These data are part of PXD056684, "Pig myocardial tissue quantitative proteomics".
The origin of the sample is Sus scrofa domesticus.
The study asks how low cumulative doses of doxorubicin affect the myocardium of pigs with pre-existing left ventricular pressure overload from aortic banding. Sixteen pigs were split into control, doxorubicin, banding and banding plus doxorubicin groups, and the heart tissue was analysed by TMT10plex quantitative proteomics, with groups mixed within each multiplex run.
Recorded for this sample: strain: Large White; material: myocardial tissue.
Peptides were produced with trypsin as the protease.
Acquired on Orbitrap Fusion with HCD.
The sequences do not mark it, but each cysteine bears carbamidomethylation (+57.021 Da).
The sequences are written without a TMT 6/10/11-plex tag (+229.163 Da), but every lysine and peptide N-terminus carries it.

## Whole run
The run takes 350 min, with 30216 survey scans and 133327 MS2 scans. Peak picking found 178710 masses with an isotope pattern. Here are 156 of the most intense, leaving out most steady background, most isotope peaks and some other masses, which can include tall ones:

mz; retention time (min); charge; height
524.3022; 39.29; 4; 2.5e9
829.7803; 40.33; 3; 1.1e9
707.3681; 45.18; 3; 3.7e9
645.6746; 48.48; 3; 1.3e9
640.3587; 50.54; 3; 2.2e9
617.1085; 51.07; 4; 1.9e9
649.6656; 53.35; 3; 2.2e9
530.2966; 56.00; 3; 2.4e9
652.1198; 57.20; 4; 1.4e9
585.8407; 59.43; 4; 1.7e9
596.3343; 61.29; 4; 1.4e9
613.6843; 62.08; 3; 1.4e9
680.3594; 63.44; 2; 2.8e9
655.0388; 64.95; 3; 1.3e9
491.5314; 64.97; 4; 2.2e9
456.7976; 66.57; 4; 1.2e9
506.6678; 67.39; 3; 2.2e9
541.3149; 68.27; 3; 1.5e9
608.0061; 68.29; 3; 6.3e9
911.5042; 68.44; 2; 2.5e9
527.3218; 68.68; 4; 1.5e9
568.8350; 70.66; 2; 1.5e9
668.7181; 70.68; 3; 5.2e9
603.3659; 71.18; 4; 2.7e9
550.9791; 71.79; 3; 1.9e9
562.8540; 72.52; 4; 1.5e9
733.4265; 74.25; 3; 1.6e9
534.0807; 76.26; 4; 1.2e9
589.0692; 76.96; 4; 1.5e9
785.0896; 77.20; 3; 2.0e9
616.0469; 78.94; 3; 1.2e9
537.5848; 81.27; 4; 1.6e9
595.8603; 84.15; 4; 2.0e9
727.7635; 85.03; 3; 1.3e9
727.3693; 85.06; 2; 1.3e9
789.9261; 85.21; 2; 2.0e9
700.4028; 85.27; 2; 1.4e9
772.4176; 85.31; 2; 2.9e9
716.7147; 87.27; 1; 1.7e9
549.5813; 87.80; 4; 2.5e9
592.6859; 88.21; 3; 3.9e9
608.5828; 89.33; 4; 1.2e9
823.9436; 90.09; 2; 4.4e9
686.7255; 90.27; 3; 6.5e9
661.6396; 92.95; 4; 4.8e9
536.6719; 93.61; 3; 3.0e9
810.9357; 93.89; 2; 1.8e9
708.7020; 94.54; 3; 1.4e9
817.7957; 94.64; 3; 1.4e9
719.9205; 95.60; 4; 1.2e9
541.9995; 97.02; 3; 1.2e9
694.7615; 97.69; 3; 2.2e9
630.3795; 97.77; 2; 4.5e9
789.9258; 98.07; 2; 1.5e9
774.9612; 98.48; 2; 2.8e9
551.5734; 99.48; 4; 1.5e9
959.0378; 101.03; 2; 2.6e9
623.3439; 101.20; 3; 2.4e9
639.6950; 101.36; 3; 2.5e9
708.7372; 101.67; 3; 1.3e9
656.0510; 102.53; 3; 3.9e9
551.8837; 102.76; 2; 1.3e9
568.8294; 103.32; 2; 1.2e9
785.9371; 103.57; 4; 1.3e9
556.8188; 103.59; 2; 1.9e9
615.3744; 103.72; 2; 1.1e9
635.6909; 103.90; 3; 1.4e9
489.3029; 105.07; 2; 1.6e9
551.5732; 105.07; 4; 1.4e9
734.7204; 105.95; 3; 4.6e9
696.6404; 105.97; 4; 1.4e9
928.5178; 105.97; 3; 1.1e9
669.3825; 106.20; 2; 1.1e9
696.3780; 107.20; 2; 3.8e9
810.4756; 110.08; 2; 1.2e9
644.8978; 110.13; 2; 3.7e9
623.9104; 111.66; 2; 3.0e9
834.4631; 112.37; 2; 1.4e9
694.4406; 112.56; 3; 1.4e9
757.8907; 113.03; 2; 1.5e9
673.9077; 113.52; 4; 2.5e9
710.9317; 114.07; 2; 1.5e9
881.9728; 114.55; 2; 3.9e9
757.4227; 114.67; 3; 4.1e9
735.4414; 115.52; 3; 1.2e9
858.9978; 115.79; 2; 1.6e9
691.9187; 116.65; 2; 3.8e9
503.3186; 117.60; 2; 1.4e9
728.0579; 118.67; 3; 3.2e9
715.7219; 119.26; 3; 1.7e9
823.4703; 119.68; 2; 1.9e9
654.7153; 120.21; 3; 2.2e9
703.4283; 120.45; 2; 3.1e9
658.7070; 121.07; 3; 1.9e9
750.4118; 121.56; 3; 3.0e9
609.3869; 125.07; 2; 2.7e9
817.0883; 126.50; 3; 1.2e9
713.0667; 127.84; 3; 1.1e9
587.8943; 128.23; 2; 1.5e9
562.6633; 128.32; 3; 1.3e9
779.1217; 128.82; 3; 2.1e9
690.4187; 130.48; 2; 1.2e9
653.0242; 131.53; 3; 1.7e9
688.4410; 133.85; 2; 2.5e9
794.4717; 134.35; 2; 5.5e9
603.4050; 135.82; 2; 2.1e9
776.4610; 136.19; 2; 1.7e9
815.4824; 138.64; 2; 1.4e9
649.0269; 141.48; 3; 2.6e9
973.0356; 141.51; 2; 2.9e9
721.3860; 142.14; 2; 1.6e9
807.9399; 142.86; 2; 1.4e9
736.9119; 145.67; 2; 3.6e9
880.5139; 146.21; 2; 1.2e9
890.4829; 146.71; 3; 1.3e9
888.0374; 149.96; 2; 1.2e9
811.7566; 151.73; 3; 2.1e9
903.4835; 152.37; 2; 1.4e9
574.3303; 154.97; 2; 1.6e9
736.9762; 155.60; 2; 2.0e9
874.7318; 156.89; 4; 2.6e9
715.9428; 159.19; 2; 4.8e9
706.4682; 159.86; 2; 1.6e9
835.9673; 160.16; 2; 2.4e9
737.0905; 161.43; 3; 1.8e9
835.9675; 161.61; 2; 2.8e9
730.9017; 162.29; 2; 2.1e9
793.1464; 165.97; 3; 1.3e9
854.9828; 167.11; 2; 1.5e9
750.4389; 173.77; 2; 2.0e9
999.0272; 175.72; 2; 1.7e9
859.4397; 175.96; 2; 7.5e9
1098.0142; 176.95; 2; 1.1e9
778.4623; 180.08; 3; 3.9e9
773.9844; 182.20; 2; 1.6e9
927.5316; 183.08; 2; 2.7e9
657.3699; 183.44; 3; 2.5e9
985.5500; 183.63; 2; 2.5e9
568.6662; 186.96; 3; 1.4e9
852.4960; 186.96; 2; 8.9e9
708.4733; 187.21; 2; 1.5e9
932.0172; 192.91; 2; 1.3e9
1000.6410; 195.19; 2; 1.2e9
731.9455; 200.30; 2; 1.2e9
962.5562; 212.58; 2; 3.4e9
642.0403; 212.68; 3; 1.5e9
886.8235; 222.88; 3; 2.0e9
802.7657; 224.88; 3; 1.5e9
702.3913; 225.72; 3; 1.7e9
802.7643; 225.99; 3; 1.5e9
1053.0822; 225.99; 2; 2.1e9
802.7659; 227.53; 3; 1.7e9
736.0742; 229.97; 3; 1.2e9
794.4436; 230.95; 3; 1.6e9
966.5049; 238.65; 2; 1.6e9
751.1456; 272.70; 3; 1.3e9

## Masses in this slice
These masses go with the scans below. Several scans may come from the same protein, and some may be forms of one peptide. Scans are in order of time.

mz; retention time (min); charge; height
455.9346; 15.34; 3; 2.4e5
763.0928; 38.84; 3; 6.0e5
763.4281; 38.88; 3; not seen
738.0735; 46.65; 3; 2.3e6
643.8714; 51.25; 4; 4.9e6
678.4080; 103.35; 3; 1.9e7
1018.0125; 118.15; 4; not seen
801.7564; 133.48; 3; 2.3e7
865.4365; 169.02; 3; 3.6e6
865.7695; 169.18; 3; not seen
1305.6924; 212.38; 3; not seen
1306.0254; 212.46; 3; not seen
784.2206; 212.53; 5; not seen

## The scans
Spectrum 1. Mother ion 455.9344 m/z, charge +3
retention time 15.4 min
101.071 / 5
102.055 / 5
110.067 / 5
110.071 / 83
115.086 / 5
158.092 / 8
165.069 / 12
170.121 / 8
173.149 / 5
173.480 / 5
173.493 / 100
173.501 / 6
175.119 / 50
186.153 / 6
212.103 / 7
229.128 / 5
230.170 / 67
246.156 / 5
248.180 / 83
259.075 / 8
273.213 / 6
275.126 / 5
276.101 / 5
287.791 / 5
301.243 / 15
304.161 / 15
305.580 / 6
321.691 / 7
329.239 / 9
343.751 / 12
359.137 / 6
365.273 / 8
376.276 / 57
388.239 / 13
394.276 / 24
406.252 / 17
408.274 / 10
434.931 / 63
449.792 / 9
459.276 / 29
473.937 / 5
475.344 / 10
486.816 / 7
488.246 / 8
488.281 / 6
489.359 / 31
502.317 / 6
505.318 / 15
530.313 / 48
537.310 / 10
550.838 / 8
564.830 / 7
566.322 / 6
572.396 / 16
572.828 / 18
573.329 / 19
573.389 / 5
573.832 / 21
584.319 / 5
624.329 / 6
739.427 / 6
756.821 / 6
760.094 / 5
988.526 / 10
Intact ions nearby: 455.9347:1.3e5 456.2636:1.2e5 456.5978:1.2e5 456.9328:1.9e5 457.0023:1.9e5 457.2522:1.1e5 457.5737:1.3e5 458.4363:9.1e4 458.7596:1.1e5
Explained peaks: 376.276 y1 +K, 505.318 y2 +E, 321.691 y3²⁺ +H, 739.427 y4 +P, 388.239 b2 +SA, 459.276 b3 +A, 530.313 b4 +A, 502.317 a4, 102.055 Imm-E, 110.071 Imm-H, 230.170 whole tag
Suggested sequence: SAAAPPHEK
Estimated probability: 99%
Close rivals: nothing close
Source protein: Calpastatin (CAST, P12675)

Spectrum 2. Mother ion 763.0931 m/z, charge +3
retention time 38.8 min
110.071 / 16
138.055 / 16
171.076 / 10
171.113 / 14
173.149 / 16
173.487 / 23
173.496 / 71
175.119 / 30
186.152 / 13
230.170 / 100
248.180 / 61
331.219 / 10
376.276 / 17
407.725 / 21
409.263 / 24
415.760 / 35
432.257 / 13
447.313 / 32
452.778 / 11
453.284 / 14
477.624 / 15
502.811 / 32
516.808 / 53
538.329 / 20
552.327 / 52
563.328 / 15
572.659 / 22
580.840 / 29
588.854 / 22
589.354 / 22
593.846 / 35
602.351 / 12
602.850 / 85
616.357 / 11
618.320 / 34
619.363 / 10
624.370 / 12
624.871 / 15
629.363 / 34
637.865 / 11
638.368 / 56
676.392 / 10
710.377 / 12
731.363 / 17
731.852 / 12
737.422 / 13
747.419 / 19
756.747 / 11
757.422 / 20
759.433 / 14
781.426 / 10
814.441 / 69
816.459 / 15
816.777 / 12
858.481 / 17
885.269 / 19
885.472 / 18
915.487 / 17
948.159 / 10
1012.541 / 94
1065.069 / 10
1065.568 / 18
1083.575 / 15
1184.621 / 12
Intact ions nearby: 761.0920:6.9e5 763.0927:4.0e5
Explained peaks: 175.119 y1 +R, 432.257 y4 +AVS, 618.320 y6 +GE, 814.441 y8 +PV, 407.725 y8²⁺, 915.487 y9 +T, 1012.541 y10 +P, 1083.575 y11 +A, 1184.621 y12 +T, 331.219 b1 +T, 409.263 b3²⁺ +KE, 452.778 b4²⁺ +S, 516.808 b5²⁺ +Q, 552.327 b6²⁺ +A, 602.850 b7²⁺ +T, 638.368 b8²⁺ +A, 737.422 b10²⁺ +PT, 1065.568 y11-H2O, 593.846 b7-H2O²⁺, 629.363 b8-H2O²⁺, 757.422 prec-NH3³⁺, 171.113 int(AV), 230.170 whole tag
Suggested sequence: TKESQATAPTPVGEAVSR
Estimated probability: 99%
Close rivals: nothing close
Source protein: Calpastatin (CAST, P12675)

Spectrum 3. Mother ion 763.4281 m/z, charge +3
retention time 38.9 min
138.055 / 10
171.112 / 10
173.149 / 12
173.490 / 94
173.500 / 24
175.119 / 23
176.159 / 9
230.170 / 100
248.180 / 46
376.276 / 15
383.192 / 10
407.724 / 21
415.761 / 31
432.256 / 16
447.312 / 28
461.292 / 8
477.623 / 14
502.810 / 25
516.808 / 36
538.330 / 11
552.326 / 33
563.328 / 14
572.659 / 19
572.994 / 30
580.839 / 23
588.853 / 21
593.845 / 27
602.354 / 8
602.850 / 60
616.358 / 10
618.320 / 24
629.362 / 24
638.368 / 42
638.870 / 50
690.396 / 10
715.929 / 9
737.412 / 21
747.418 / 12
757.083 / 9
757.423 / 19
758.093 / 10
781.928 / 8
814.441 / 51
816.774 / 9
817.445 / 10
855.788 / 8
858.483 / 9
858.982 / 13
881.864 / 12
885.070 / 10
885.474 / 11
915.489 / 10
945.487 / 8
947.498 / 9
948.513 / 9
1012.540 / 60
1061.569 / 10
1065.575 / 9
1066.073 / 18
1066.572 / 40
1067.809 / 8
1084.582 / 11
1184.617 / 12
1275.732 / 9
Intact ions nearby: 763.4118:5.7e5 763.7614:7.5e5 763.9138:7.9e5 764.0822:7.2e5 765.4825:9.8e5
Explained peaks: 175.119 y1 +R, 432.256 y4 +AVS, 618.320 y6 +GE, 814.441 y8 +PV, 407.724 y8²⁺, 915.489 y9 +T, 1012.540 y10 +P, 1184.617 y12 +TA, 516.808 b5²⁺, 552.326 b6²⁺ +A, 602.850 b7²⁺ +T, 1275.732 b8 +A, 638.368 b8²⁺, 737.412 b10²⁺ +PT, 1065.575 y11-H2O, 593.845 b7-H2O²⁺, 629.362 b8-H2O²⁺, 757.083 prec-H2O³⁺, 757.423 prec-NH3³⁺, 383.192 int(PVGE), 230.170 whole tag, 638.870 b8²⁺ iso1, 1066.572 y11-H2O iso1
Suggested sequence: TKESQATAPTPVGEAVSR with an M+1 precursor
Estimated probability: 99%
Close rivals: nothing close
Source protein: Calpastatin (CAST, P12675)

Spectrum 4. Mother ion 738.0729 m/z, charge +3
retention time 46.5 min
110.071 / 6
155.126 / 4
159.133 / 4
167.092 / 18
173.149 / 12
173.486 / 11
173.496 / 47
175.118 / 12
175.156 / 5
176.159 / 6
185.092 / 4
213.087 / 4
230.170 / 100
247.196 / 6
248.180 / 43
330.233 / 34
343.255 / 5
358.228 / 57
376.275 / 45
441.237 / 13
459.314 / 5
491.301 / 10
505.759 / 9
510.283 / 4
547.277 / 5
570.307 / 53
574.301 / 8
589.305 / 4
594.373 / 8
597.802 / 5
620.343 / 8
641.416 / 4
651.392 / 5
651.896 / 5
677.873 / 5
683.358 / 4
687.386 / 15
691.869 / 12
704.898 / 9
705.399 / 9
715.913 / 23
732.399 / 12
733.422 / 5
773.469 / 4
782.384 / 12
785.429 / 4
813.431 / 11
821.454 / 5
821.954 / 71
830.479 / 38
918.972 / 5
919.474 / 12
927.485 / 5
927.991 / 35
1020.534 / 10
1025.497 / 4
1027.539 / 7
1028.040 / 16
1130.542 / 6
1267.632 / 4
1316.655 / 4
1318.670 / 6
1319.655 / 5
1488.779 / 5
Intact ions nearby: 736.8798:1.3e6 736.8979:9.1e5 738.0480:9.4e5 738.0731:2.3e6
Explained peaks: 376.275 y1 +K, 491.301 y2 +D, 620.343 y3 +E, 733.422 y4 +I, 830.479 y5 +P, 594.373 y6²⁺ +K, 651.392 y7²⁺ +N, 715.913 y8²⁺ +E, 821.954 y10²⁺ +PD, 927.991 y12²⁺ +PD, 358.228 b1 +Q, 570.307 b3 +PD, 782.384 b5 +PD, 691.869 b8²⁺ +ENK, 918.972 b12²⁺, 919.474 y12-NH3²⁺, 683.358 b8-NH3²⁺, 330.233 a1, 732.399 prec-NH3³⁺, 185.092 int(PD-CO), 213.087 int(PD), 813.431 int(PDENK), 230.170 whole tag, 651.896 y7²⁺ iso1
Suggested sequence: QPDPDENKPIEDK
Estimated probability: 99%
Close rivals: nothing close
Source protein: Calpastatin (CAST, P12675)

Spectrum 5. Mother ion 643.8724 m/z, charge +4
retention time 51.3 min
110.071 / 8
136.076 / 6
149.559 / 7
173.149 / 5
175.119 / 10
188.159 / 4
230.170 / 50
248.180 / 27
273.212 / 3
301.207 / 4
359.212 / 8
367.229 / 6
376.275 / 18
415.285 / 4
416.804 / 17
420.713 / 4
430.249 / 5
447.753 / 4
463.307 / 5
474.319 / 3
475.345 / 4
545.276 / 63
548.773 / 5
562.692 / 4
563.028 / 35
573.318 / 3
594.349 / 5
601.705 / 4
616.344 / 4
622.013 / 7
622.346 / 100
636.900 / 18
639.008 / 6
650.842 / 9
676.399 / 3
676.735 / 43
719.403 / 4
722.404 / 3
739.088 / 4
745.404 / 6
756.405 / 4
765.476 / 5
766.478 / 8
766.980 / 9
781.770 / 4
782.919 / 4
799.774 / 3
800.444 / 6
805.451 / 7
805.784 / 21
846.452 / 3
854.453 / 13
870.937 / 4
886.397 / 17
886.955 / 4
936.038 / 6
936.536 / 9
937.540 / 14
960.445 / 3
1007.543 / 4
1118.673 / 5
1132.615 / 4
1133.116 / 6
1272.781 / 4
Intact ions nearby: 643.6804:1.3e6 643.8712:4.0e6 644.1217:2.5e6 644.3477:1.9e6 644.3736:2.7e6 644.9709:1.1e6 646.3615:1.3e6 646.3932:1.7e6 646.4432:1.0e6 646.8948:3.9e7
Explained peaks: 376.275 y1 +K, 475.345 y2 +V, 416.804 y3²⁺ +K, 474.319 y4²⁺ +D, 1272.781 y7 +PVE, 636.900 y7²⁺, 563.028 y9³⁺ +GK, 676.735 y12³⁺ +PED, 359.212 b1 +E, 430.249 b2 +A, 545.276 b3 +D, 886.397 b6 +PED, 650.842 b8²⁺ +GK, 870.937 b12²⁺, 756.405 int(PEDGK), 230.170 whole tag
Suggested sequence: EADPEDGKPVEDKVK
Estimated probability: 99%
Close rivals: nothing close
Source protein: Calpastatin (CAST, P12675)

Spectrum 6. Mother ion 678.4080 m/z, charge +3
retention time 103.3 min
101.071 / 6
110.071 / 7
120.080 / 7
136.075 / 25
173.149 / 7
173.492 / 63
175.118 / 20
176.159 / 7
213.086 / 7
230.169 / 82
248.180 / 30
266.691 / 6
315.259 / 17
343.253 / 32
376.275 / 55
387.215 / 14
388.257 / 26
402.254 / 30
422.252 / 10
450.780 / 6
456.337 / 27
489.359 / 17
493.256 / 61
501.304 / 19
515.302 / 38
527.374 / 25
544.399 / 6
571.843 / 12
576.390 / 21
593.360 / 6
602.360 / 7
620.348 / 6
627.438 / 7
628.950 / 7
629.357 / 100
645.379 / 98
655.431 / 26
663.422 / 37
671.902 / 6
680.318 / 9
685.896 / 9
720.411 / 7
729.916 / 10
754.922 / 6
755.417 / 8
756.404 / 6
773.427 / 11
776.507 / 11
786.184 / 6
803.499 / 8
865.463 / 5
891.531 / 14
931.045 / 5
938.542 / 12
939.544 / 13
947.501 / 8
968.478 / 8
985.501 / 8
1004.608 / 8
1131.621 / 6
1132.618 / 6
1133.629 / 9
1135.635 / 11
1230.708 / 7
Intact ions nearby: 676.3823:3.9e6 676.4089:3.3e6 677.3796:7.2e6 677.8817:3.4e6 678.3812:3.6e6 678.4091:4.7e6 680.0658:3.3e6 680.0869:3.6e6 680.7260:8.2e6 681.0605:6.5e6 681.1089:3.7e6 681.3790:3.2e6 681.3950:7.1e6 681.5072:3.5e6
Explained peaks: 376.275 y1 +K, 489.359 y2 +I, 576.390 y3 +S, 663.422 y4 +S, 776.507 y5 +L, 891.531 y6 +D, 1004.608 y7 +L, 1230.708 y9 +PE, 803.499 b3 +KSE, 402.254 b3²⁺, 450.780 b4²⁺ +P, 515.302 b5²⁺ +E, 571.843 b6²⁺ +L, 629.357 b7²⁺ +D, 685.896 b8²⁺ +L, 620.348 b7-H2O²⁺, 720.411 b9-H2O²⁺, 230.169 whole tag
Suggested sequence: KSEPELDLSSIK
Estimated probability: 99%
Close rivals: nothing close
Source protein: Calpastatin (CAST, P12675)

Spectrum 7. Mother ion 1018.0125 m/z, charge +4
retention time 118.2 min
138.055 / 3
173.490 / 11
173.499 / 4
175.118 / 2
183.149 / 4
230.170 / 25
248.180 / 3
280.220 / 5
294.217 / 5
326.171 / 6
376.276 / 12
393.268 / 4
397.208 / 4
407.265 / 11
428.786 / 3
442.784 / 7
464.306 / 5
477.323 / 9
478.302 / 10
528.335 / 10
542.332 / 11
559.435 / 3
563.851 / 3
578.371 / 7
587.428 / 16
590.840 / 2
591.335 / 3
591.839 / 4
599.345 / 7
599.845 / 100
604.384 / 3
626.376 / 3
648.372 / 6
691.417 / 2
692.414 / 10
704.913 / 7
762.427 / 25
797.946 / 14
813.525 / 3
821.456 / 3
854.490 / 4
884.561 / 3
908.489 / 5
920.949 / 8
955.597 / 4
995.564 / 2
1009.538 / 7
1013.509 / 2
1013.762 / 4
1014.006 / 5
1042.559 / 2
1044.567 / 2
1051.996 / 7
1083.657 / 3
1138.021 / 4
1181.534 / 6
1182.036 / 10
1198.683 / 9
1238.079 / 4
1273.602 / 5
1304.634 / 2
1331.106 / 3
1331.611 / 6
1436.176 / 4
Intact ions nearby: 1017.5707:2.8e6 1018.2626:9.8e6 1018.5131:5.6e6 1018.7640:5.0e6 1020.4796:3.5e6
Explained peaks: 376.276 y1 +K, 477.323 y2 +T, 578.371 y3 +T, 692.414 y4 +N, 821.456 y5 +E, 908.489 y6 +S, 1009.538 y7 +T, 920.949 y14²⁺, 1051.996 y16²⁺ +FD, 1138.021 y18²⁺ +GD, 1181.534 y19²⁺ +S, 1238.079 y20²⁺ +L, 1273.602 y21²⁺ +A, 1331.106 y22²⁺ +D, 1436.176 y24²⁺ +PI, 587.428 b1 +K, 294.217 b1²⁺, 813.525 b3 +PE, 407.265 b3²⁺, 884.561 b4 +A, 442.784 b4²⁺, 955.597 b5 +A, 478.302 b5²⁺, 1083.657 b6 +Q, 542.332 b6²⁺, 1198.683 b7 +D, 599.845 b7²⁺, 648.372 b8²⁺ +P, 704.913 b9²⁺ +I, 762.427 b10²⁺ +D, 797.946 b11²⁺ +A, 854.490 b12²⁺ +L, 590.840 b7-H2O²⁺, 591.335 b7-NH3²⁺, 559.435 a1, 1013.509 prec-H2O⁴⁺, 1013.762 prec-NH3⁴⁺, 326.171 int(DPI), 397.208 int(PIDA), 230.170 whole tag, 591.839 b7-NH3²⁺ iso1, 1014.006 prec-NH3⁴⁺ iso1, 1182.036 y19²⁺ iso1, 1331.611 y22²⁺ iso1
Suggested sequence: KPEAAQDPIDALSGDFDRCPSTTETSENTTK
Estimated probability: 99%
Close rivals: nothing close
Source protein: Calpastatin (CAST, P12675)

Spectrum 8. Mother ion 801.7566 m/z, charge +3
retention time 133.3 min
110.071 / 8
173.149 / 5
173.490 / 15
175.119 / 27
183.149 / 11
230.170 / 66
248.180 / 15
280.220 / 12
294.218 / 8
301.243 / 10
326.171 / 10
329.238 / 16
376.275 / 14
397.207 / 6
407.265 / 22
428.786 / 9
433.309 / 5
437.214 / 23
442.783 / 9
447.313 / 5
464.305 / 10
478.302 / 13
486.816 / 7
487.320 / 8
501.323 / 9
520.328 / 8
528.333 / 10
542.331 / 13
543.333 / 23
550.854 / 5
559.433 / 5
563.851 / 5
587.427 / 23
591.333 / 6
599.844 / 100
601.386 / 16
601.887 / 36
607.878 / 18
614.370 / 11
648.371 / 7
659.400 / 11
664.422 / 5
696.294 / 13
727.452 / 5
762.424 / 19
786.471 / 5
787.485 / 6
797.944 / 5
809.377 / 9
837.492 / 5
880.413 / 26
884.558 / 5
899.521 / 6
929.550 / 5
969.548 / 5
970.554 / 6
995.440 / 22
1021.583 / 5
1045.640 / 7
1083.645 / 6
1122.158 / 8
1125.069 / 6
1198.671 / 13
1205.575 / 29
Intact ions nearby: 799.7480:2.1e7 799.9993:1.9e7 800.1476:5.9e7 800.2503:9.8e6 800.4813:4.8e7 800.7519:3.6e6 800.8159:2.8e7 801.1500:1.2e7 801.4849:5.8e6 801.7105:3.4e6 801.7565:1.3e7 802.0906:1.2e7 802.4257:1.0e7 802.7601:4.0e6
Against scan 7, this peptide measures about 1665.77 Da lighter. The peaks in common include scan 7's b5²⁺, b6, b6²⁺, b7, b7²⁺, b8²⁺, b10²⁺ and b11²⁺.
Explained peaks: 175.119 y1 +R, 437.214 y3 +FD, 696.294 y6 +SGD, 809.377 y7 +L, 880.413 y8 +A, 995.440 y9 +D, 1205.575 y11 +PI, 587.427 b1 +K, 294.218 b1²⁺, 407.265 b3²⁺ +PE, 884.558 b4 +A, 442.783 b4²⁺, 478.302 b5²⁺ +A, 1083.645 b6 +Q, 542.331 b6²⁺, 1198.671 b7 +D, 599.844 b7²⁺, 648.371 b8²⁺ +P, 762.424 b10²⁺ +ID, 797.944 b11²⁺ +A, 591.333 b7-NH3²⁺, 559.433 a1, 326.171 int(DPI), 397.207 int(PIDA), 230.170 whole tag
Suggested sequence: KPEAAQDPIDALSGDFDR
Estimated probability: 99%
Close rivals: nothing close
Source protein: Calpastatin (CAST, P12675)

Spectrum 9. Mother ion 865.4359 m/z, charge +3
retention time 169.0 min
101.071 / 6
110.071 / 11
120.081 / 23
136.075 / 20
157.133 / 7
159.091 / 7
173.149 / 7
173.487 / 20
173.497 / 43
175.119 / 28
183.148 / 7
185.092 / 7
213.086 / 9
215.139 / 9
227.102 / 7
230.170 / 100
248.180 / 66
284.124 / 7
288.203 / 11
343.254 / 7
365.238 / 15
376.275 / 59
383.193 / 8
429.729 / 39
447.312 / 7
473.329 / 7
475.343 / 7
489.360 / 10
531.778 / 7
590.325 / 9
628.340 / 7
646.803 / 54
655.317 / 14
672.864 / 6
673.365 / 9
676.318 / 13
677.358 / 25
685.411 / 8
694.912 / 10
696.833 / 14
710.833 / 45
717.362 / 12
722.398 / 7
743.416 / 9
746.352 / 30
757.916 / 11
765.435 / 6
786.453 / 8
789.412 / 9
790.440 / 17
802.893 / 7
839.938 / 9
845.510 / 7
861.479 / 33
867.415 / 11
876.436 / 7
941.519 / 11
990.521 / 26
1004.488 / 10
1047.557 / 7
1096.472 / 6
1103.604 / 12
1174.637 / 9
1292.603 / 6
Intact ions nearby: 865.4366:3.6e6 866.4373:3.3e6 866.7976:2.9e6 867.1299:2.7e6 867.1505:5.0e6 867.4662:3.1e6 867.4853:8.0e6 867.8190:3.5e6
Explained peaks: 175.119 y1 +R, 590.325 y6, 677.358 y7 +S, 790.440 y8 +L, 861.479 y9 +A, 990.521 y10 +E, 1103.604 y11 +L, 1174.637 y12 +A, 429.729 b5²⁺, 1292.603 b9, 646.803 b9²⁺, 710.833 b10²⁺ +Q, 746.352 b11²⁺ +A, 802.893 b12²⁺ +L, 867.415 b13²⁺ +E, 101.071 Imm-Q, 230.170 whole tag
Suggested sequence: RVEEDTMSDQALEALSASLGSR
Estimated probability: 99%
Close rivals: nothing close
Source protein: Calpastatin (CAST, P12675)

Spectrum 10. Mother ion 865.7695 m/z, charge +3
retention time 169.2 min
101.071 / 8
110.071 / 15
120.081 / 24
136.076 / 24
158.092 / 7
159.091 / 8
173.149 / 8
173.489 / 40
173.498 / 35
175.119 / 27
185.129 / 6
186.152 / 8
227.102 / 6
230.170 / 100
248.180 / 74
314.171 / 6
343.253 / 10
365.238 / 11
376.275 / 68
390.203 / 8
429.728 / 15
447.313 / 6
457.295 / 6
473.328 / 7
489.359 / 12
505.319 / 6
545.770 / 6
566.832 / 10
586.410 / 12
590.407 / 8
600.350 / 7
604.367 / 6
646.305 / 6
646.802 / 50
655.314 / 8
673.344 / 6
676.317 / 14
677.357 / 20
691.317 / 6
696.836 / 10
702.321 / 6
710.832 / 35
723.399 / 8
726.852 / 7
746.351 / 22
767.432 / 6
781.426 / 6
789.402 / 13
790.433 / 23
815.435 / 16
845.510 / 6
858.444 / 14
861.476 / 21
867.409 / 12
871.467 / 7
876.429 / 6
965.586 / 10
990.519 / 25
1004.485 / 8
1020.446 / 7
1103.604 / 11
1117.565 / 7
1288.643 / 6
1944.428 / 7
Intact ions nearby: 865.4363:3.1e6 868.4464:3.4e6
Explained peaks: 175.119 y1 +R, 677.357 y7, 790.433 y8 +L, 861.476 y9 +A, 990.519 y10 +E, 1103.604 y11 +L, 858.444 b5, 429.728 b5²⁺, 545.770 b7²⁺ +TM, 646.802 b9²⁺ +SD, 710.832 b10²⁺ +Q, 746.351 b11²⁺ +A, 867.409 b13²⁺ +LE, 158.092 y1-NH3, 702.321 b10-NH3²⁺, 314.171 int(ALE), 101.071 Imm-Q, 230.170 whole tag
Suggested sequence: RVEEDTMSDQALEALSASLGSR with an M+1 precursor
Estimated probability: 90%
Close rivals: nothing close
Source protein: Calpastatin (CAST, P12675)

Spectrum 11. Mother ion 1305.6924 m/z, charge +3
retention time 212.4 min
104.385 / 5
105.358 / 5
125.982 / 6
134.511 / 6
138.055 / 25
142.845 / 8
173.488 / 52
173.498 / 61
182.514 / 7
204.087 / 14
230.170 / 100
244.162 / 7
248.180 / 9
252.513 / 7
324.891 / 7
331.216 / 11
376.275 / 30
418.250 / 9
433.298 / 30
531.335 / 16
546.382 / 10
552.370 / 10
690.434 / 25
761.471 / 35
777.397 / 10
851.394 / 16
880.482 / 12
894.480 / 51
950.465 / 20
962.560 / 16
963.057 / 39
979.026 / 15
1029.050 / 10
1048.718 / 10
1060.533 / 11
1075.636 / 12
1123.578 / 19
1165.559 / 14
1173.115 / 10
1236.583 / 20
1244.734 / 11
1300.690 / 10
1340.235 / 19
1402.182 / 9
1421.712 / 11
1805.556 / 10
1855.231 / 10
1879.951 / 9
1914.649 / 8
Explained peaks: 376.275 y1 +K, 433.298 y2 +G, 546.382 y3 +L, 690.434 y5 +GS, 761.471 y6 +A, 1244.734 y11, 1340.235 y23²⁺, 331.216 b1 +T, 418.250 b2 +S, 531.335 b3 +L, 851.394 b5 +CC, 950.465 b6 +V, 1165.559 b8 +QS, 1236.583 b9 +A, 894.480 b12²⁺ +PPK, 1029.050 b15²⁺ +PAT, 552.370 int(PPK), 230.170 whole tag
Suggested sequence: TSLCCVQSAPPKPATGMVPDDAVEALAGSLGK
Estimated probability: 90%
Close rivals: nothing close
Source protein: Calpastatin (CAST, P12675)

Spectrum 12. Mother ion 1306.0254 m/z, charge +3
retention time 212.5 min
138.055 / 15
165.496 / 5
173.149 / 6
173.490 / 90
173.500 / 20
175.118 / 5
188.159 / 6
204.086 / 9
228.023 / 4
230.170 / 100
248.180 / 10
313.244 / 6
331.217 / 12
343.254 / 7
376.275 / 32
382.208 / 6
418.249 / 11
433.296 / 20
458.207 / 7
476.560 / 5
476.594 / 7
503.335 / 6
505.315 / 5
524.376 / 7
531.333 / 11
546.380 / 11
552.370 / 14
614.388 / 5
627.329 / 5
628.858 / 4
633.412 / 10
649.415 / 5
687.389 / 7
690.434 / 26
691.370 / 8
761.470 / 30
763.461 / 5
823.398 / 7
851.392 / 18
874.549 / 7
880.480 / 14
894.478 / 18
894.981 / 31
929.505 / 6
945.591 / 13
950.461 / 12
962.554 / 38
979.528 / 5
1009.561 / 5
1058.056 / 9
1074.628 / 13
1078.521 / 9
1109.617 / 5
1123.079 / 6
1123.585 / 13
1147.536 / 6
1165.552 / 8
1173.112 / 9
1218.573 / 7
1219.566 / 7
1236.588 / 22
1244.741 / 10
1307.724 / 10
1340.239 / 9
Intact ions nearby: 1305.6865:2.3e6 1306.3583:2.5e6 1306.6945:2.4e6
Explained peaks: 376.275 y1 +K, 433.296 y2 +G, 546.380 y3 +L, 633.412 y4 +S, 690.434 y5 +G, 761.470 y6 +A, 874.549 y7 +L, 945.591 y8 +A, 1074.628 y9 +E, 1244.741 y11 +AV, 1340.239 y23²⁺, 331.217 b1 +T, 418.249 b2 +S, 531.333 b3 +L, 691.370 b4 +C, 851.392 b5 +C, 950.461 b6 +V, 1078.521 b7 +Q, 1165.552 b8 +S, 1236.588 b9 +A, 894.478 b12²⁺ +PPK, 1123.079 b17²⁺, 1147.536 b8-H2O, 1218.573 b9-H2O, 1219.566 b9-NH3, 503.335 a3, 823.398 a5, 458.207 int(PATGM), 552.370 int(PPK), 230.170 whole tag, 894.981 b12²⁺ iso1, 1123.585 b17²⁺ iso1
Suggested sequence: TSLCCVQSAPPKPATGMVPDDAVEALAGSLGK with an M+1 precursor
Estimated probability: 99%
Close rivals: nothing close
Source protein: Calpastatin (CAST, P12675)

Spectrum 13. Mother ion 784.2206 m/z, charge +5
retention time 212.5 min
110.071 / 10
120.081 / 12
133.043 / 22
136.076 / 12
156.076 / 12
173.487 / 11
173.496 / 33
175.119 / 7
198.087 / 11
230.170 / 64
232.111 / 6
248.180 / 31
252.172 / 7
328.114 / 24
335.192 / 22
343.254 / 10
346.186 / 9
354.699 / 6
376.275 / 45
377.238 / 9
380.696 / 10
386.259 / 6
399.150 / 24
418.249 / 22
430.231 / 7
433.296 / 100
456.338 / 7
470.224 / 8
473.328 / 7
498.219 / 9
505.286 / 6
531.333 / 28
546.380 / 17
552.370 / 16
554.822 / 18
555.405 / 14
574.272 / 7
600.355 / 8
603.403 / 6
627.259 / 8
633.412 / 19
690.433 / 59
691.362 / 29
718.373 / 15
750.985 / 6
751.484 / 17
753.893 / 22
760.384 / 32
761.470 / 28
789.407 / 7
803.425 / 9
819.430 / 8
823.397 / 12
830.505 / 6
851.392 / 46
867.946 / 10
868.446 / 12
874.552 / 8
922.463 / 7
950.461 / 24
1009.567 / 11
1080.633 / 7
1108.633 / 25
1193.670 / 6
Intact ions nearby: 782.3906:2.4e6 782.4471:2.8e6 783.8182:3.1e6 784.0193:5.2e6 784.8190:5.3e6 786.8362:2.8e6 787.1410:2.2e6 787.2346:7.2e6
Explained peaks: 376.275 y1 +K, 433.296 y2 +G, 546.380 y3 +L, 633.412 y4 +S, 690.433 y5 +G, 761.470 y6 +A, 874.552 y7 +L, 418.249 b2 +TS, 531.333 b3 +L, 691.362 b4 +C, 851.392 b5 +C, 950.461 b6 +V, 823.397 a5, 922.463 a6, 328.114 int(PDD), 399.150 int(PDDA), 498.219 int(PDDAV), 552.370 int(PPK), 627.259 int(PDDAVE), 133.043 Imm-C(cam), 230.170 whole tag
Suggested sequence: TSLCCVQSAPPKPATGMVPDDAVEALAGSLGK with an M+2 precursor
Estimated probability: 90%
Close rivals: nothing close
Source protein: Calpastatin (CAST, P12675)

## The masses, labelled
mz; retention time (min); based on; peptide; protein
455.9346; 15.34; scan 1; SAAAPPHEK; CAST
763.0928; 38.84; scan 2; TKESQATAPTPVGEAVSR; CAST
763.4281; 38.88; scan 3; TKESQATAPTPVGEAVSR with an M+1 precursor; CAST
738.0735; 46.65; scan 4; QPDPDENKPIEDK; CAST
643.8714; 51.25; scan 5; EADPEDGKPVEDKVK; CAST
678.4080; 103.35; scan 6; KSEPELDLSSIK; CAST
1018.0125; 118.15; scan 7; KPEAAQDPIDALSGDFDRCPSTTETSENTTK; CAST
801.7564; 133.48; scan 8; KPEAAQDPIDALSGDFDR; CAST
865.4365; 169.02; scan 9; RVEEDTMSDQALEALSASLGSR; CAST
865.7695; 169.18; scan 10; RVEEDTMSDQALEALSASLGSR with an M+1 precursor; CAST
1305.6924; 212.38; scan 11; TSLCCVQSAPPKPATGMVPDDAVEALAGSLGK; CAST
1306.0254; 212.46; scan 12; TSLCCVQSAPPKPATGMVPDDAVEALAGSLGK with an M+1 precursor; CAST
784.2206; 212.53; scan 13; TSLCCVQSAPPKPATGMVPDDAVEALAGSLGK with an M+2 precursor; CAST

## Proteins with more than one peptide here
- Scans 1, 2, 3, 4, 5, 6, 7, 8, 9, 10, 11, 12 and 13: 9 peptides of Calpastatin (CAST, P12675). These scans cover residues 272-280, 283-316, 395-444, 446-460, 582-594 and 643-673 of its 713 residues.